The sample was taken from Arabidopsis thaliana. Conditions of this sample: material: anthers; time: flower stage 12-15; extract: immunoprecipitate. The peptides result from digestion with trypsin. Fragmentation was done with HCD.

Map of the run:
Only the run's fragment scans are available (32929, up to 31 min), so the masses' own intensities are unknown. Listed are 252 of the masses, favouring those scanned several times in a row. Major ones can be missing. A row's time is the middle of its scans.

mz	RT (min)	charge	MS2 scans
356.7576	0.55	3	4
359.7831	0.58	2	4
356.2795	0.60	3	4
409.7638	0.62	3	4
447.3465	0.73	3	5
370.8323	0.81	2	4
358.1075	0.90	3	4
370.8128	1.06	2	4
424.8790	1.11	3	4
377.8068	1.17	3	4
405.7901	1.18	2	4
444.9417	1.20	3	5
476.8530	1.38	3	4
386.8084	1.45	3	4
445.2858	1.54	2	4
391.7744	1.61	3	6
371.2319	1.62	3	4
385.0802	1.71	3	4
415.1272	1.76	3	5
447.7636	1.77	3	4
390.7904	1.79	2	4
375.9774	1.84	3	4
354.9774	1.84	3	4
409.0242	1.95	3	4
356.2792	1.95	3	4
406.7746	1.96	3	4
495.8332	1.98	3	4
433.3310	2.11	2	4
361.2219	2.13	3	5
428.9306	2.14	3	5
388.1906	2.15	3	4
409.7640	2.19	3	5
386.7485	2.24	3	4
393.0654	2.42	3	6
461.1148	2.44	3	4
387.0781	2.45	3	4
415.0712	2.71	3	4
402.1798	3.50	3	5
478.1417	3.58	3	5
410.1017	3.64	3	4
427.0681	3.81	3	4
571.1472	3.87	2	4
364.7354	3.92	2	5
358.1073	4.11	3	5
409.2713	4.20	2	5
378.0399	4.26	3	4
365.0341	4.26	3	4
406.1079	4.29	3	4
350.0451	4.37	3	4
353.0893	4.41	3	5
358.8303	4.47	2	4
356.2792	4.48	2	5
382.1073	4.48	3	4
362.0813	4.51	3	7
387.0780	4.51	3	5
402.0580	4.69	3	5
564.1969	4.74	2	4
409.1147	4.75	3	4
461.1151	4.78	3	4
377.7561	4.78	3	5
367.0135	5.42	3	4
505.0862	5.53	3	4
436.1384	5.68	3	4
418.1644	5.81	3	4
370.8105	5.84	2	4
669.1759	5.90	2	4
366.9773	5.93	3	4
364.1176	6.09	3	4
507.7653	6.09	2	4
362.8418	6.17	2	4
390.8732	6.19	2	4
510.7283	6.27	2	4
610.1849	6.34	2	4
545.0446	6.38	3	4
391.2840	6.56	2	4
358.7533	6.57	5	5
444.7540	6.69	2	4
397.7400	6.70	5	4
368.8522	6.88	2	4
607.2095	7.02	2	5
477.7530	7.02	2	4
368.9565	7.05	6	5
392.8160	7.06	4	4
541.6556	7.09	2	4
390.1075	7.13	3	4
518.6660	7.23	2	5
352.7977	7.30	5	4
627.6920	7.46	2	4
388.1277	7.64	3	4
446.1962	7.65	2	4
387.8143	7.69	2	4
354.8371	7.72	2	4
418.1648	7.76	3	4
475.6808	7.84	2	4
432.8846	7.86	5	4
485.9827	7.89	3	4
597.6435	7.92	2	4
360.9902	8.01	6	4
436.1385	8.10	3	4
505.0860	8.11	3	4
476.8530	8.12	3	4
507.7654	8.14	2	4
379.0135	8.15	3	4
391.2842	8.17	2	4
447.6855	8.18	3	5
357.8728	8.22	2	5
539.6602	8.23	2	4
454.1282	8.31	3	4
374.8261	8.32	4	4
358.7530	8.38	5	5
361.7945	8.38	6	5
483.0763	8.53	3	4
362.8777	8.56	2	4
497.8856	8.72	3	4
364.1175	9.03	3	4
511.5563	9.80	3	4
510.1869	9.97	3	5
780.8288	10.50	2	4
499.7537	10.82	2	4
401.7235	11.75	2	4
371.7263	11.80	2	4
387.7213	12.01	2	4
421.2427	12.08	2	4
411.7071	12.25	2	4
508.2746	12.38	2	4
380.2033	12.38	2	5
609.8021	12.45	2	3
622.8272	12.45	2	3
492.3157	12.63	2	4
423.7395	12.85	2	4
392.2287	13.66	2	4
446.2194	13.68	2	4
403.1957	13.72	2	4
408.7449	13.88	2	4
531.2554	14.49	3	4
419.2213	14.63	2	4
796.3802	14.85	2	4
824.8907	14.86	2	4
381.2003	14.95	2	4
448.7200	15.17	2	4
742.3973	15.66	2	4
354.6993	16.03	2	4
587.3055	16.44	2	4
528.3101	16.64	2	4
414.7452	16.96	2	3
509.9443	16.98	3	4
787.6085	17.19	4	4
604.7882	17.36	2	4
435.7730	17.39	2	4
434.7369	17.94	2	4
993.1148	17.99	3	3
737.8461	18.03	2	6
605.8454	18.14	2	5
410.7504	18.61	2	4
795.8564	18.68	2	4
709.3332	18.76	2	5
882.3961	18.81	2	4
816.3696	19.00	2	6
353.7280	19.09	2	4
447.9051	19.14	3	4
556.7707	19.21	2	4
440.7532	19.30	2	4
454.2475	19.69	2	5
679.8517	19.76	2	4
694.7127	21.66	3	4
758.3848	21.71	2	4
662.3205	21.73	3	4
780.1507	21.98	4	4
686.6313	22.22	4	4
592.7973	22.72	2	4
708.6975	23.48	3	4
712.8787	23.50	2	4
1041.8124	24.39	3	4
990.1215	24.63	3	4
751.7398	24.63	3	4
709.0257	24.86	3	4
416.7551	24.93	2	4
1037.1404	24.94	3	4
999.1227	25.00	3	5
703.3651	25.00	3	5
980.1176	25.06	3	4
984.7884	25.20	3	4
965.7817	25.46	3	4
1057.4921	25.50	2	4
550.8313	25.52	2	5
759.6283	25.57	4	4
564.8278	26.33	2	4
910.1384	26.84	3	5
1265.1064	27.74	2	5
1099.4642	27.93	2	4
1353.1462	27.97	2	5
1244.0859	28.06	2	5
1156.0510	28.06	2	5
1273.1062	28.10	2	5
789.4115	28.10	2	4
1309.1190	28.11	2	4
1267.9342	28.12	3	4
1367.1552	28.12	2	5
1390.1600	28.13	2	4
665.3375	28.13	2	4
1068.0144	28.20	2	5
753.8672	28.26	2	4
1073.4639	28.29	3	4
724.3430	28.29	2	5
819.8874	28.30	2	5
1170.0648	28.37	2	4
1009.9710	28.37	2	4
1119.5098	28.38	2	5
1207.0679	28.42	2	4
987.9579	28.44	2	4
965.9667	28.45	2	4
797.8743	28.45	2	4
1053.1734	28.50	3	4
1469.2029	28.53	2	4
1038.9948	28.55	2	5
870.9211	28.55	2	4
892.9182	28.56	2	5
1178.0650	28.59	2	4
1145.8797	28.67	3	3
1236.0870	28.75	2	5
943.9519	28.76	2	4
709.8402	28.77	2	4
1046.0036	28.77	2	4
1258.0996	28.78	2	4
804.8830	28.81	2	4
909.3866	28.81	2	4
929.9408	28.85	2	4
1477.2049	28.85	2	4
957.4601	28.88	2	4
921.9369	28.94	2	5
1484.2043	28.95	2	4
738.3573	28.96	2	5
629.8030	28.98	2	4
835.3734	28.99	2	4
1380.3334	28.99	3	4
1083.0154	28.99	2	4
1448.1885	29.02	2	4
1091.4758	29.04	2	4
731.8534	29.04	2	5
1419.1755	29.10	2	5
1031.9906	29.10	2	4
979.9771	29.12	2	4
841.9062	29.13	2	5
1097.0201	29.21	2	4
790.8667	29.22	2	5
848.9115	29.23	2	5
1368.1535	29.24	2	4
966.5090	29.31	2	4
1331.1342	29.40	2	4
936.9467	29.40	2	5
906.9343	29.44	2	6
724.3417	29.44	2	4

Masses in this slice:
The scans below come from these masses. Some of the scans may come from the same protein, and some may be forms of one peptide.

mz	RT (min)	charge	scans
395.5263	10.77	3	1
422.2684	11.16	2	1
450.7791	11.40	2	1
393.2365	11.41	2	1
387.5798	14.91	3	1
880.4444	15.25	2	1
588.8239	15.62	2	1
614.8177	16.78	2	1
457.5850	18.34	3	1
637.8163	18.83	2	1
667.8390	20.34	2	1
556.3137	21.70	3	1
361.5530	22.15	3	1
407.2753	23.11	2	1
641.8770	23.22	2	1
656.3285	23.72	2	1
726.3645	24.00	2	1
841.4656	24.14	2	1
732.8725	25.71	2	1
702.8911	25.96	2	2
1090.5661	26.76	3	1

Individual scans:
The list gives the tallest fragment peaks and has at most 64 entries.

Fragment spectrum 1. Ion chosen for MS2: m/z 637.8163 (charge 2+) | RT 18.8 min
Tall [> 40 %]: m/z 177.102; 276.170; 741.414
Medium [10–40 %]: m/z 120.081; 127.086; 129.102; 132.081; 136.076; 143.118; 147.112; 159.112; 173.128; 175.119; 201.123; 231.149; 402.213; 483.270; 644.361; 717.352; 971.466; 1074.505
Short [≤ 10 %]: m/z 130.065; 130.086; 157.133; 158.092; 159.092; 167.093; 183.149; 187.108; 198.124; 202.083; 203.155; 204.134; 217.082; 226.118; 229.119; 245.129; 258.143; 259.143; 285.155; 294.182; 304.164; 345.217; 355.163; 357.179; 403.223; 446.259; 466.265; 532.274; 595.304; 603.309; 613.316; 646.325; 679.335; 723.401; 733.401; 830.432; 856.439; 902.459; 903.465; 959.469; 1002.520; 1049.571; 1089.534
Labelled peaks:
175.119: y1
532.274: y4
603.309: y5
717.352: y6
830.432: y7
959.469: y8
1074.505: y9
201.123: b2
158.092: y1-NH3
173.128: a2
Peptide matches:
* SIDEINAELDR | 0.99

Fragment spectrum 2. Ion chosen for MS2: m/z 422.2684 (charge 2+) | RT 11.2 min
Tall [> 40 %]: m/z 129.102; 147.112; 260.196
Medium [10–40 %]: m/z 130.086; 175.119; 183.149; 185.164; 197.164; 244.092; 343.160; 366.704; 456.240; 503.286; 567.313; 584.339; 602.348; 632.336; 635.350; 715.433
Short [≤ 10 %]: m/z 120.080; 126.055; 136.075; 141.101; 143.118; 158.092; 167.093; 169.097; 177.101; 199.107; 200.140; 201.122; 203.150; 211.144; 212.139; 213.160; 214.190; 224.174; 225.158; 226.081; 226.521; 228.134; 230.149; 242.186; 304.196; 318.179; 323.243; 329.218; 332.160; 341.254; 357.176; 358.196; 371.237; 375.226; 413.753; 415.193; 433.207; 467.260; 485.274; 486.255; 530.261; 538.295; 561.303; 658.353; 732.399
Labelled peaks:
147.112: y1
260.196: y2
375.226: y3
602.348: y5
715.433: y6
242.186: b2
341.254: b3
584.339: b5
129.102: y1-H2O
130.086: y1-NH3
358.196: y3-NH3
485.274: y4-H2O
486.255: y4-NH3
224.174: b2-H2O
225.158: b2-NH3
323.243: b3-H2O
567.313: b5-NH3
214.190: a2
413.753: precursor-NH3++
185.164: int. LV-CO
200.140: int. VQ-CO
213.160: int. LV
228.134: int. VQ
244.092: int. QD
343.160: int. VQD
357.176: int. QDI
Peptide matches:
* KLVQDIK | 0.99

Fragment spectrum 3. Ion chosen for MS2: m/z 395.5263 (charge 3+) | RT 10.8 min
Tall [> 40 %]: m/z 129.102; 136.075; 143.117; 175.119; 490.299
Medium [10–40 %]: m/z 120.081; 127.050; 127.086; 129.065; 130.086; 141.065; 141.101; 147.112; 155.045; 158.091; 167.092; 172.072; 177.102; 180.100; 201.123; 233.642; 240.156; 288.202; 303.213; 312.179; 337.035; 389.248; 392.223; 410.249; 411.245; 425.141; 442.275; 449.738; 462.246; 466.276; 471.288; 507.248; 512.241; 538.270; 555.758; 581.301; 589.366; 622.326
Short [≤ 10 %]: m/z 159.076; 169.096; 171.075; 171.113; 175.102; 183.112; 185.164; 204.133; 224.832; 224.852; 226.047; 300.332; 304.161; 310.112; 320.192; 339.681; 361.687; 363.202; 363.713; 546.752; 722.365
Labelled peaks:
175.119: y1
288.202: y2
389.248: y3
490.299: y4
589.366: y5
392.223: y6++
449.738: y7++
507.248: y8++
172.072: b2
158.091: y1-NH3
555.758: y9-NH3++
155.045: b2-NH3
425.141: int. DDH(cam)
Peptide matches:
* GNDDH(cam)VTTIR | 0.60
* GNDD(cam)HVTTIR | 0.15
Localization is not certain.

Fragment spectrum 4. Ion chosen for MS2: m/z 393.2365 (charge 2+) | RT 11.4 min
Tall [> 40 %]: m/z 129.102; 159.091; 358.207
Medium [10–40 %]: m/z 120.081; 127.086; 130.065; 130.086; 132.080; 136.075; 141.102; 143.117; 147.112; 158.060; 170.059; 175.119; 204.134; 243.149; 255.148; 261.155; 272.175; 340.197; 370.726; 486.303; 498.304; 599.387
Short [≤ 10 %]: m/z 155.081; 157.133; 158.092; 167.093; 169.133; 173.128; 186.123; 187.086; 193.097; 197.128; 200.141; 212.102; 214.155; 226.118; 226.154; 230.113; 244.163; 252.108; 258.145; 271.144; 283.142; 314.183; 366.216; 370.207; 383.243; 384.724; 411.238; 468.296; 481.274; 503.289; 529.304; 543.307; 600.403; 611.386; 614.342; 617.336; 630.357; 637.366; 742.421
Labelled peaks:
147.112: y1
204.134: y2
261.155: y3
358.207: y4
486.303: y5
599.387: y6
129.102: y1-H2O
130.086: y1-NH3
186.123: y2-H2O
340.197: y4-H2O
411.238: b3-NH3
272.175: a2
384.724: precursor-NH3++
212.102: int. PGG
159.091: W immonium
Peptide matches:
* WLKPGGK | 0.99

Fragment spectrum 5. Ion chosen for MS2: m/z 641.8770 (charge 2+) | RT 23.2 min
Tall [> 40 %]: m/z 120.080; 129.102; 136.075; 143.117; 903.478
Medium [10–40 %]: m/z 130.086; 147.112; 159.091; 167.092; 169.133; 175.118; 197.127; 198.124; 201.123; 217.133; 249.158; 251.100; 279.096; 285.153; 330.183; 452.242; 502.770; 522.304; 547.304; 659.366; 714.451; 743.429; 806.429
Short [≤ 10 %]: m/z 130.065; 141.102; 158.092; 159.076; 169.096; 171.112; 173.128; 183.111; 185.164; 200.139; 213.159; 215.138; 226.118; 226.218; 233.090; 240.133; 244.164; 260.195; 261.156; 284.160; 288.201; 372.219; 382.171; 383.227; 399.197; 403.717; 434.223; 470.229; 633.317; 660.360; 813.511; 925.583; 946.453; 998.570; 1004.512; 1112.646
Labelled peaks:
147.112: y1
714.451: y7
813.511: y8
1112.646: y11
171.112: b1
285.153: b2
399.197: b3
470.229: b4
129.102: y1-H2O
130.086: y1-NH3
200.139: y2-H2O
201.123: y2-NH3
382.171: b3-NH3
143.117: a1
Peptide matches:
* (cam)-INNAVAQALLAK | 0.90

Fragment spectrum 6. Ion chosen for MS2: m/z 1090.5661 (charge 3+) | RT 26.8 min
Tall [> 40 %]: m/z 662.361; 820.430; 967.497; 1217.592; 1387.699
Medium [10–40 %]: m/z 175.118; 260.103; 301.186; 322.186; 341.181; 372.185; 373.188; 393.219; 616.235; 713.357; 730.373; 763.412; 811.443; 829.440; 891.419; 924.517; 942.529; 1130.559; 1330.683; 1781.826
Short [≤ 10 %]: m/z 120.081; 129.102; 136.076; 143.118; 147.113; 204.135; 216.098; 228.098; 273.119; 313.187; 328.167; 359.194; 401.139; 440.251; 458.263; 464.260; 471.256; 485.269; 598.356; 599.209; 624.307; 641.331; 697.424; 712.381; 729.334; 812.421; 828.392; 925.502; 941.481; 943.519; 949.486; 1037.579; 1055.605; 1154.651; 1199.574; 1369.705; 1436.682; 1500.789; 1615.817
Labelled peaks:
175.118: y1
322.186: y2
393.219: y3
464.260: y4
662.361: y6
763.412: y7
820.430: y8
967.497: y9
1130.559: y10
1217.592: y11
1330.683: y12
1387.699: y13
1500.789: y14
1615.817: y15
359.194: b4
458.263: b5
730.373: b8
829.440: b9
942.529: b10
1055.605: b11
949.486: y9-H2O
1199.574: y11-H2O
1369.705: y13-H2O
228.098: b3-H2O
341.181: b4-H2O
440.251: b5-H2O
641.331: b7-H2O
812.421: b9-NH3
924.517: b10-H2O
925.502: b10-NH3
216.098: int. SQ
273.119: int. SNA
372.185: int. VSNA
401.139: int. GNND
120.081: F immonium
136.076: Y immonium
Peptide matches:
* ASSIVSNAVILVSQGNNDIGISYFGTPTAAFR | 0.99

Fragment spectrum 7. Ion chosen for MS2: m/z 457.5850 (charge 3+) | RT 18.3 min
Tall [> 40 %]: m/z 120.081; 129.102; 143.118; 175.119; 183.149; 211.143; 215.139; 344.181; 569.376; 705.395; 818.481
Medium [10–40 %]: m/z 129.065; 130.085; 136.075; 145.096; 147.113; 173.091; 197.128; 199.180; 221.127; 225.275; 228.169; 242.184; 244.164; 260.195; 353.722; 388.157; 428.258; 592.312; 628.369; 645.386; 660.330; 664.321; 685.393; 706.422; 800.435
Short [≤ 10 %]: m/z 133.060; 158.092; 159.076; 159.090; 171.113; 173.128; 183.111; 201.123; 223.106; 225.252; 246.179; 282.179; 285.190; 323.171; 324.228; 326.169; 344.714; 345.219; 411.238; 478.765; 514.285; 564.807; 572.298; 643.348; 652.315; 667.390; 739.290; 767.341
Labelled peaks:
175.119: y1
569.376: y5
285.190: y5++
706.422: y6
353.722: y6++
478.765: y8++
514.285: y9++
564.807: y10++
344.181: b3
158.092: y1-NH3
326.169: b3-H2O
215.139: a2
282.179: int. PLA
388.157: int. SYH
136.075: Y immonium
Peptide matches:
* EITASYHPLALR | 0.99

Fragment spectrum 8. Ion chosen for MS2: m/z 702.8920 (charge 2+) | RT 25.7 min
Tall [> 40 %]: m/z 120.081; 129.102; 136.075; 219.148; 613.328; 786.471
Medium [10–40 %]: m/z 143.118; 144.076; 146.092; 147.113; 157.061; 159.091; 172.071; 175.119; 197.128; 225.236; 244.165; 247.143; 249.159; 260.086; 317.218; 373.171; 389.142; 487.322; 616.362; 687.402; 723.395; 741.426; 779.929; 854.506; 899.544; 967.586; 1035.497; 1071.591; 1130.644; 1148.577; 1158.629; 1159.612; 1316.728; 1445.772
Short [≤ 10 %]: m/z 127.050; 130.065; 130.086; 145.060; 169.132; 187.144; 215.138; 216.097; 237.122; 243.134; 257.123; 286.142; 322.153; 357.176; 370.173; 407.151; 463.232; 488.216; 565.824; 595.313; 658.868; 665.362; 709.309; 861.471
Labelled peaks:
147.113: y1
317.218: y3
487.322: y5
616.362: y6
687.402: y7
786.471: y8
899.544: y9
1071.591: y10
1158.629: y11
247.143: b2
129.102: y1-H2O
130.086: y1-NH3
488.216: b4-H2O
219.148: a2
357.176: int. VAEG
373.171: int. SD(cam)I
389.142: int. FSD(cam)-H2O
407.151: int. FSD(cam)
120.081: F immonium
Peptide matches:
* VFSD(cam)IVAEGLGIK | 0.90

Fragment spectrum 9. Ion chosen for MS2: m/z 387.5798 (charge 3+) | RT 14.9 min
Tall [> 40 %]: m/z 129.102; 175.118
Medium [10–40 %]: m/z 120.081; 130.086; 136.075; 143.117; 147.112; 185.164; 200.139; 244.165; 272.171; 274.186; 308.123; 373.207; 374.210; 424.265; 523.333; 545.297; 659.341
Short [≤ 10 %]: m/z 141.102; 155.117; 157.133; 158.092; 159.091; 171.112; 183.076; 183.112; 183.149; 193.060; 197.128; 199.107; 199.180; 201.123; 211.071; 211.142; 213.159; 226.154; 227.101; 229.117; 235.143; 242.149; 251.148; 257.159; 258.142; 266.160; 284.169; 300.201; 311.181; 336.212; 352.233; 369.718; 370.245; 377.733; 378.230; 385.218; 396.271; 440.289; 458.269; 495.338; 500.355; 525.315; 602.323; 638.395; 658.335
Labelled peaks:
147.112: y1
284.169: y2
525.315: y4
638.395: y5
311.181: b2
424.265: b3
523.333: b4
129.102: y1-H2O
130.086: y1-NH3
266.160: y2-H2O
396.271: a3
495.338: a4
Peptide matches:
* (cam)-RPLVLQLHK | 0.35

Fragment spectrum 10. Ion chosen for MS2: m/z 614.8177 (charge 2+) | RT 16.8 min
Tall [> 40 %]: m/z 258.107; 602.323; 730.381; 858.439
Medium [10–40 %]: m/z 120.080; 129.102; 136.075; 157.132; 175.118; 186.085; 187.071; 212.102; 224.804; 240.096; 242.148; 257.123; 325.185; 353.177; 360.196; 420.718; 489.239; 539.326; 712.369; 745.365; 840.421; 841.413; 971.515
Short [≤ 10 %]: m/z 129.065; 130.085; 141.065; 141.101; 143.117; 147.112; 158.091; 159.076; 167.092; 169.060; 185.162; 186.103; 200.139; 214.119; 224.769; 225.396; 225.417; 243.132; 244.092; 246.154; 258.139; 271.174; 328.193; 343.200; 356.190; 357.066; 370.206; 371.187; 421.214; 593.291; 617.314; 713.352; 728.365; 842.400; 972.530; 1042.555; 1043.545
Labelled peaks:
175.118: y1
246.154: y2
360.196: y3
489.239: y4
602.323: y5
730.381: y6
858.439: y7
971.515: y8
1042.555: y9
187.071: b2
258.107: b3
371.187: b4
158.091: y1-NH3
712.369: y6-H2O
713.352: y6-NH3
840.421: y7-H2O
841.413: y7-NH3
420.718: y7-H2O++
421.214: y7-NH3++
169.060: b2-H2O
240.096: b3-H2O
353.177: b4-H2O
159.076: a2
129.065: int. GA
186.085: int. NA
242.148: int. IQ
243.132: int. LE
244.092: int. EN
257.123: int. QQ
370.206: int. IQQ
Peptide matches:
* EGAIQQLENAR | 0.99

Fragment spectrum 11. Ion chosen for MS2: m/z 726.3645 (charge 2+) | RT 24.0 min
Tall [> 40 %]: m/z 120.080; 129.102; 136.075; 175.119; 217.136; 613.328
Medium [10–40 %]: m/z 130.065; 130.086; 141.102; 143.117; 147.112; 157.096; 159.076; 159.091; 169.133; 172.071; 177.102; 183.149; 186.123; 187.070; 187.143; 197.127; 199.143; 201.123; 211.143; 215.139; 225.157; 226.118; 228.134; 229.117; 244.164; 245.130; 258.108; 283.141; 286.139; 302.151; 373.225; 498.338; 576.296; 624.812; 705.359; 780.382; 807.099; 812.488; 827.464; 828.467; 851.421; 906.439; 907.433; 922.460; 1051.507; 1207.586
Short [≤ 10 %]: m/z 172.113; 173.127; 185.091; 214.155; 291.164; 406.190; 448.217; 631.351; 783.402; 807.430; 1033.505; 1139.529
Labelled peaks:
147.112: y1
291.164: y3
406.190: y4
576.296: y6
780.382: y8
851.421: y9
922.460: y10
1051.507: y11
1207.586: y13
245.130: b2
302.151: b3
129.102: y1-H2O
130.086: y1-NH3
186.123: y2-H2O
705.359: y7-H2O
217.136: a2
286.139: int. GVE
120.080: F immonium
Peptide matches:
* MIGVEAAGFGLDSGK | 0.99

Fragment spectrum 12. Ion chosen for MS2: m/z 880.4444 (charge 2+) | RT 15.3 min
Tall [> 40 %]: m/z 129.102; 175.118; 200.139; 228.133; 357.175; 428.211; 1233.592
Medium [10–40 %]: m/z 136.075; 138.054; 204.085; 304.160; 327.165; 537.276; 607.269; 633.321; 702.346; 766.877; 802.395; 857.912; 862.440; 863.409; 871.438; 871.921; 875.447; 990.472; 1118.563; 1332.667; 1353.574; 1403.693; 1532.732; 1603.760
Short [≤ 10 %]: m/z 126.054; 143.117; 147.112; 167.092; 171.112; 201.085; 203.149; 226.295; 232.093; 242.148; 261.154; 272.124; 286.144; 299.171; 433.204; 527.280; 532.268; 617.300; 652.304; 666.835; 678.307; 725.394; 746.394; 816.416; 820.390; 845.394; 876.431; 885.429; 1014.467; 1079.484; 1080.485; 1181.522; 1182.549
Labelled peaks:
175.118: y1
304.160: y2
433.204: y3
532.268: y4
633.321: y5
746.394: y6
875.447: y7
990.472: y8
1118.563: y9
1233.592: y10
617.300: y10++
1332.667: y11
666.835: y11++
1403.693: y12
702.346: y12++
1532.732: y13
766.877: y13++
1603.760: y14
802.395: y14++
228.133: b2
357.175: b3
428.211: b4
527.280: b5
885.429: b8
1014.467: b9
129.102: a1
200.139: a2
871.438: precursor-H2O++
871.921: precursor-NH3++
143.117: int. AV-CO
171.112: int. AV
201.085: int. AE
272.124: int. AEA
Peptide matches:
* (cam)-VAEAVDKDELTVEER | 0.85

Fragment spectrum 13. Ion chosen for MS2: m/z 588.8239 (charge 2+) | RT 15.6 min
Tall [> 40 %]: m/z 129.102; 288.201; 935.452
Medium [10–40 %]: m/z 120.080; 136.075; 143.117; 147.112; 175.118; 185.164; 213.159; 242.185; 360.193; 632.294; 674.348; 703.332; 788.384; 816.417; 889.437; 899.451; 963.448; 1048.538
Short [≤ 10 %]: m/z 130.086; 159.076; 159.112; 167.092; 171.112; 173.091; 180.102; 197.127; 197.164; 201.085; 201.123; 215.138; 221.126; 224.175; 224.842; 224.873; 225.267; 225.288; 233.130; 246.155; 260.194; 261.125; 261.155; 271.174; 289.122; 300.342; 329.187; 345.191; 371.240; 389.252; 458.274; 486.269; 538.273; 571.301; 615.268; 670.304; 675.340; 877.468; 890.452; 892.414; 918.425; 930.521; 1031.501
Labelled peaks:
175.118: y1
288.201: y2
674.348: y6
788.384: y7
935.452: y8
1048.538: y9
242.185: b2
389.252: b3
889.437: b8
271.174: y2-NH3
918.425: y8-NH3
1031.501: y9-NH3
224.175: b2-H2O
371.240: b3-H2O
486.269: b4-NH3
120.080: F immonium
Peptide matches:
* KLFNSPSDLR | 0.99

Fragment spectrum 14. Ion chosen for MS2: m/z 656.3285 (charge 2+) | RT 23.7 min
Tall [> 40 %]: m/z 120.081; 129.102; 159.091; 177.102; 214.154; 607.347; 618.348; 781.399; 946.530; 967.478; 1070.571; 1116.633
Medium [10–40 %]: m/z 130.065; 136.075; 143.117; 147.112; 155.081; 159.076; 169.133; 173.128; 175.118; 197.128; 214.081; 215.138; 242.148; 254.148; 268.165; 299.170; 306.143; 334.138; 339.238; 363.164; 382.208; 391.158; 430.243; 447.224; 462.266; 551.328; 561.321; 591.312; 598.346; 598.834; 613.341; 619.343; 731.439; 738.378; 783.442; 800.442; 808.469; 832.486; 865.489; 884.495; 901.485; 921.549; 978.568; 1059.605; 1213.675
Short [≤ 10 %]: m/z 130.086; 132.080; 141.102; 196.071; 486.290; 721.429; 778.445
Labelled peaks:
175.118: y1
561.321: y4
781.399: y6
967.478: y7
214.081: b3-H2O
136.075: Y immonium
159.091: W immonium
Peptide matches:
* GSSIWYGC(pam)VLR | 0.70

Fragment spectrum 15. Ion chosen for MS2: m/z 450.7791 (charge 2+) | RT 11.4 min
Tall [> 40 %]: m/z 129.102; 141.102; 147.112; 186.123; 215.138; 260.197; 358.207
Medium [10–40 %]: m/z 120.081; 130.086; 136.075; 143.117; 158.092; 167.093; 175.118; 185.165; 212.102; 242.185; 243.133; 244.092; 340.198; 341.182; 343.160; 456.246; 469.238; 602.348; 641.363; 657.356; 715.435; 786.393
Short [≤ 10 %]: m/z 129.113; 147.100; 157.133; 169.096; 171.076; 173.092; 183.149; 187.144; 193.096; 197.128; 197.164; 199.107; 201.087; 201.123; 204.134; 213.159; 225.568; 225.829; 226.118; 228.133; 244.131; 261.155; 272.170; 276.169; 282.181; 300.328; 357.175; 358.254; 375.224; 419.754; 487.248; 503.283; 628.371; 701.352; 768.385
Compared with scan 2, the neutral mass is about 57.02 Da heavier. Recurring here: scan 2's y1, y2, y3, y5 and y6. Moved by the same mass: scan 2's b5 to 641.363.
Labelled peaks:
147.112: y1
260.197: y2
375.224: y3
503.283: y4
602.348: y5
715.435: y6
186.123: b1
641.363: b5
129.102: y1-H2O
130.086: y1-NH3
242.185: y2-H2O
282.181: b2-NH3
343.160: int. VQD
357.175: int. QDI
456.246: int. LVQD
Peptide matches:
* (cam)-KLVQDIK | 0.85

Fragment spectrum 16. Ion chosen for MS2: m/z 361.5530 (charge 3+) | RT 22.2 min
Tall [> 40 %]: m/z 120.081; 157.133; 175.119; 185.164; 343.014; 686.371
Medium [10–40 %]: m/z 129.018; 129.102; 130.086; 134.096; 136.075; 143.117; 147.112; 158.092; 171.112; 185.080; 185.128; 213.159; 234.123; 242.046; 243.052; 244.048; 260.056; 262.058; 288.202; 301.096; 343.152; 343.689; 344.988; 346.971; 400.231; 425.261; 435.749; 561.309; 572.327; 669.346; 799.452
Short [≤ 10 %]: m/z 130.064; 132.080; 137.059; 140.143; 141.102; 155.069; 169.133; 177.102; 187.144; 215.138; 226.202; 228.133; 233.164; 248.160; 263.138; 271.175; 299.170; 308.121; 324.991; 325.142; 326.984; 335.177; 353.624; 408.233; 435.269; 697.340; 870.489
Labelled peaks:
175.119: y1
288.202: y2
425.261: y3
572.327: y4
686.371: y5
343.689: y5++
799.452: y6
400.231: y6++
870.489: y7
435.749: y7++
213.159: b2
158.092: y1-NH3
271.175: y2-NH3
408.233: y3-NH3
669.346: y5-NH3
335.177: y5-NH3++
185.164: a2
143.117: int. VA-CO
157.133: int. AL-CO
171.112: int. VA
185.128: int. AL
228.133: int. LN
299.170: int. ALN
120.081: F immonium
Peptide matches:
* LVALNFHIR | 0.99

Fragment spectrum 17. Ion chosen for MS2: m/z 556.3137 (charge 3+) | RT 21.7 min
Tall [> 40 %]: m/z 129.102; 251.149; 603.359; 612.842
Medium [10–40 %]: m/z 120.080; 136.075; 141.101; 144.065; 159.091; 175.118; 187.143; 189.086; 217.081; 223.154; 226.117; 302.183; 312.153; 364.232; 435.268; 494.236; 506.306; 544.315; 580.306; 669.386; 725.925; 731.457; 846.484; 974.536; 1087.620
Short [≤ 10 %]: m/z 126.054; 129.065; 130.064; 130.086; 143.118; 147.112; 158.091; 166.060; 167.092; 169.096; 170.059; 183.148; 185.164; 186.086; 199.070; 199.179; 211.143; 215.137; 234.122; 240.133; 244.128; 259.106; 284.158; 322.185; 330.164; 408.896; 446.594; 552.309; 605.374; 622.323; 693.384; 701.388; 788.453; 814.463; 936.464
Labelled peaks:
175.118: y1
322.185: y2
435.268: y3
506.306: y4
603.359: y5
302.183: y5++
731.457: y6
846.484: y7
974.536: y8
1087.620: y9
544.315: y9++
612.842: y10++
669.386: y11++
446.594: y11+++
725.925: y12++
217.081: b2
330.164: b3
580.306: b5
693.384: b6
936.464: b8
158.091: y1-NH3
199.070: b2-H2O
312.153: b3-H2O
189.086: a2
552.309: a5
141.101: int. PA-CO
169.096: int. PA
187.143: int. TI-CO
215.137: int. TI
223.154: int. LH-CO
244.128: int. DK
251.149: int. LH
364.232: int. ILH
494.236: int. HIQD
120.080: F immonium
Peptide matches:
* DTILHIQDKPALFR | 0.99

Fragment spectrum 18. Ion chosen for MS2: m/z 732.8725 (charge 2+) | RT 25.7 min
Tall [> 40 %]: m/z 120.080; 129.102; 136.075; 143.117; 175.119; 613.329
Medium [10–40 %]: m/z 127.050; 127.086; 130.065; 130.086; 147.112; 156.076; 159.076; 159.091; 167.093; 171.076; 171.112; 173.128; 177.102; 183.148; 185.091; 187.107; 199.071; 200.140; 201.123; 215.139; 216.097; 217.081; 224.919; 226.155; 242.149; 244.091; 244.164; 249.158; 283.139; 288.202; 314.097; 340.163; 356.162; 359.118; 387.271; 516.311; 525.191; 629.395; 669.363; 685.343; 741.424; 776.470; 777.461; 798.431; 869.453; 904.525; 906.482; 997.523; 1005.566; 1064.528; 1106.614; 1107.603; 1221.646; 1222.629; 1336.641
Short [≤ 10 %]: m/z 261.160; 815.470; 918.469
Labelled peaks:
175.119: y1
288.202: y2
387.271: y3
516.311: y4
629.395: y5
776.470: y6
904.525: y7
1005.566: y8
1106.614: y9
1221.646: y10
244.091: b2
359.118: b3
216.097: a2
120.080: F immonium
Peptide matches:
* (cam)-ADDTTQFLEVIR | 0.45
* AD(cam)DTTQFLEVIR | 0.30
Localization is not certain.

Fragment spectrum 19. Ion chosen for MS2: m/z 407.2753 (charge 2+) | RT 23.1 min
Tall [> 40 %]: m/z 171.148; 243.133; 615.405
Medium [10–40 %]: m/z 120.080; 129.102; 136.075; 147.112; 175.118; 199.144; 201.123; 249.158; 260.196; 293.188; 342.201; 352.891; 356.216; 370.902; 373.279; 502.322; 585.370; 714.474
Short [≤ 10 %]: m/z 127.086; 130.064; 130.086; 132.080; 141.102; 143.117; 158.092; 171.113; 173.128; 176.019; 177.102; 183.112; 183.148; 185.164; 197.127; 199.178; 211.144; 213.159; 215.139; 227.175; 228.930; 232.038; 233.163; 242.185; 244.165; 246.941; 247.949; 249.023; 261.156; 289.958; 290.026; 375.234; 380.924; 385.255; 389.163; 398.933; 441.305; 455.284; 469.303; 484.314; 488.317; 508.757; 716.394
Labelled peaks:
147.112: y1
260.196: y2
373.279: y3
502.322: y4
615.405: y5
714.474: y6
199.144: b2
129.102: y1-H2O
130.086: y1-NH3
242.185: y2-H2O
484.314: y4-H2O
171.148: a2
185.164: int. VL-CO
199.178: int. IL-CO
213.159: int. VL
215.139: int. LE-CO
227.175: int. IL
243.133: int. LE
342.201: int. VLE
356.216: int. LEI
455.284: int. VLEI
469.303: int. LEIL
Peptide matches:
* VVLEILK | 0.50
* VVLELLK | 0.50
Mass alone cannot separate the I and L versions.

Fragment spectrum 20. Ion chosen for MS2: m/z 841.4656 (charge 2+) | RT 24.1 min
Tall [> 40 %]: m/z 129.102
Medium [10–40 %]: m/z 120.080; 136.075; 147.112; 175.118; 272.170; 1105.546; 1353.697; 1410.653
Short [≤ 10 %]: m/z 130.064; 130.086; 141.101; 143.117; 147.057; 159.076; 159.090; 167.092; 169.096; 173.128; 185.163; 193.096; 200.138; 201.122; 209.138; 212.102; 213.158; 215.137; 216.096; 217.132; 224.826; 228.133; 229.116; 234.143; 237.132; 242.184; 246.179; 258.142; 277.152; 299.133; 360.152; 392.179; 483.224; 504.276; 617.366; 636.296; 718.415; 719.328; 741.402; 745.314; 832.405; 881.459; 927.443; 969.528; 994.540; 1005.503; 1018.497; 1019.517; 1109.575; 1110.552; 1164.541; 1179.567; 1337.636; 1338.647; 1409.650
Labelled peaks:
147.112: y1
246.179: y2
504.276: y5
617.366: y6
718.415: y7
881.459: y8
994.540: y9
1109.575: y10
1353.697: y12
741.402: y13++
201.122: b2
129.102: y1-H2O
130.086: y1-NH3
173.128: a2
360.152: int. PFD
392.179: int. DLY
636.296: int. PFDLY
120.080: F immonium
136.075: Y immonium
Peptide matches:
* SLKPFDLYTIGNSVK | 0.99

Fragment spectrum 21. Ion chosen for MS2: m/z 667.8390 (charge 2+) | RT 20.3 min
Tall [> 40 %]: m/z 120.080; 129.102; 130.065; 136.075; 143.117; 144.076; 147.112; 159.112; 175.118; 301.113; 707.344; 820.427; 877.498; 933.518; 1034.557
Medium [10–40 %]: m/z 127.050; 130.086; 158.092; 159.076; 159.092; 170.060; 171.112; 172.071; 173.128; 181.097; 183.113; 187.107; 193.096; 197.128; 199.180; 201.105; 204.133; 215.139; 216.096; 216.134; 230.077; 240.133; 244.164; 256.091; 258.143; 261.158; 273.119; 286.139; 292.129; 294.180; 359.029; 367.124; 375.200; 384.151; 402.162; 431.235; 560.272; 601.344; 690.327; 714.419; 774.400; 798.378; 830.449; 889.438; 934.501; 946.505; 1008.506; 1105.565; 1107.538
Labelled peaks:
175.118: y1
431.235: y3
560.272: y4
707.344: y5
820.427: y6
933.518: y7
1034.557: y8
172.071: b1
301.113: b2
402.162: b3
158.092: y1-NH3
690.327: y5-NH3
384.151: b3-H2O
144.076: a1
273.119: a2
120.080: F immonium
Peptide matches:
* (cam)-NETILFEQQR | 0.75
* NE(cam)TILFEQQR | 0.10
Localization is not certain.

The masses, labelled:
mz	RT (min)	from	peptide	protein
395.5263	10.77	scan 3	GNDDH(cam)VTTIR (uncertain)	GRF4, if the peptide is right
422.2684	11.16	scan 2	KLVQDIK	EXL4
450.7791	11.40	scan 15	(cam)-KLVQDIK	EXL4
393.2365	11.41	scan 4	WLKPGGK	NMT2 (or a close relative)
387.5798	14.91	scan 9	(cam)-RPLVLQLHK (only a guess)	DRP1C (or a close relative), if the peptide is right
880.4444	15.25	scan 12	(cam)-VAEAVDKDELTVEER	GRF4
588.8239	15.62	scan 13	KLFNSPSDLR	EXL4
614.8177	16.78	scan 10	EGAIQQLENAR	atpF
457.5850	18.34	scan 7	EITASYHPLALR	At5g38830
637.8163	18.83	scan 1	SIDEINAELDR	DRP1C
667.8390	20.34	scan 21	(cam)-NETILFEQQR (site uncertain)	atpF
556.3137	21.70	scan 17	DTILHIQDKPALFR	NMT2 (or a close relative)
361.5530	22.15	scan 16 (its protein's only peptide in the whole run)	LVALNFHIR	INVE (rests on one peptide)
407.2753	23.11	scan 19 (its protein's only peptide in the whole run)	VVLEILK (I or L uncertain)	ETO1 (rests on one peptide)
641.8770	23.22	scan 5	(cam)-INNAVAQALLAK	TSB1 (or a close relative)
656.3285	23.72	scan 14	GSSIWYGC(pam)VLR (uncertain)	GAMMACA2 (or a close relative), if the peptide is right
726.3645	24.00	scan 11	MIGVEAAGFGLDSGK	TSB1 (or a close relative)
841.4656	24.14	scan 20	SLKPFDLYTIGNSVK	E1-BETA-2
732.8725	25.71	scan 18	(cam)-ADDTTQFLEVIR (only a guess)	CHC1, if the peptide is right
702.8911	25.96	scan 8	VFSD(cam)IVAEGLGIK	EXL4
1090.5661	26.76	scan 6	ASSIVSNAVILVSQGNNDIGISYFGTPTAAFR	EXL4

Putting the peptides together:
- Scans 2, 6, 8, 13 and 15: 4 peptides of GDSL esterase/lipase EXL4 (EXL4, Q0WUV7). These scans cover residues 74-86, 94-103, 151-182 and 333-339 of its 343 residues.
- Scans 4 and 17: 2 peptides of Phosphoethanolamine N-methyltransferase 2 (NMT2, Q944H0). These scans cover residues 356-369 and 374-380 of its 491 residues. Each could also come from a close relative.
- Scans 5 and 11: 2 peptides of Tryptophan synthase beta chain 1, chloroplastic (TSB1, P14671). These scans cover residues 166-177 and 330-344 of its 470 residues. Each could also come from a close relative.
- Scans 10 and 21: 2 peptides of ATP synthase subunit b, chloroplastic (atpF, P56759). These scans cover residues 72-82 and 126-135 of its 184 residues.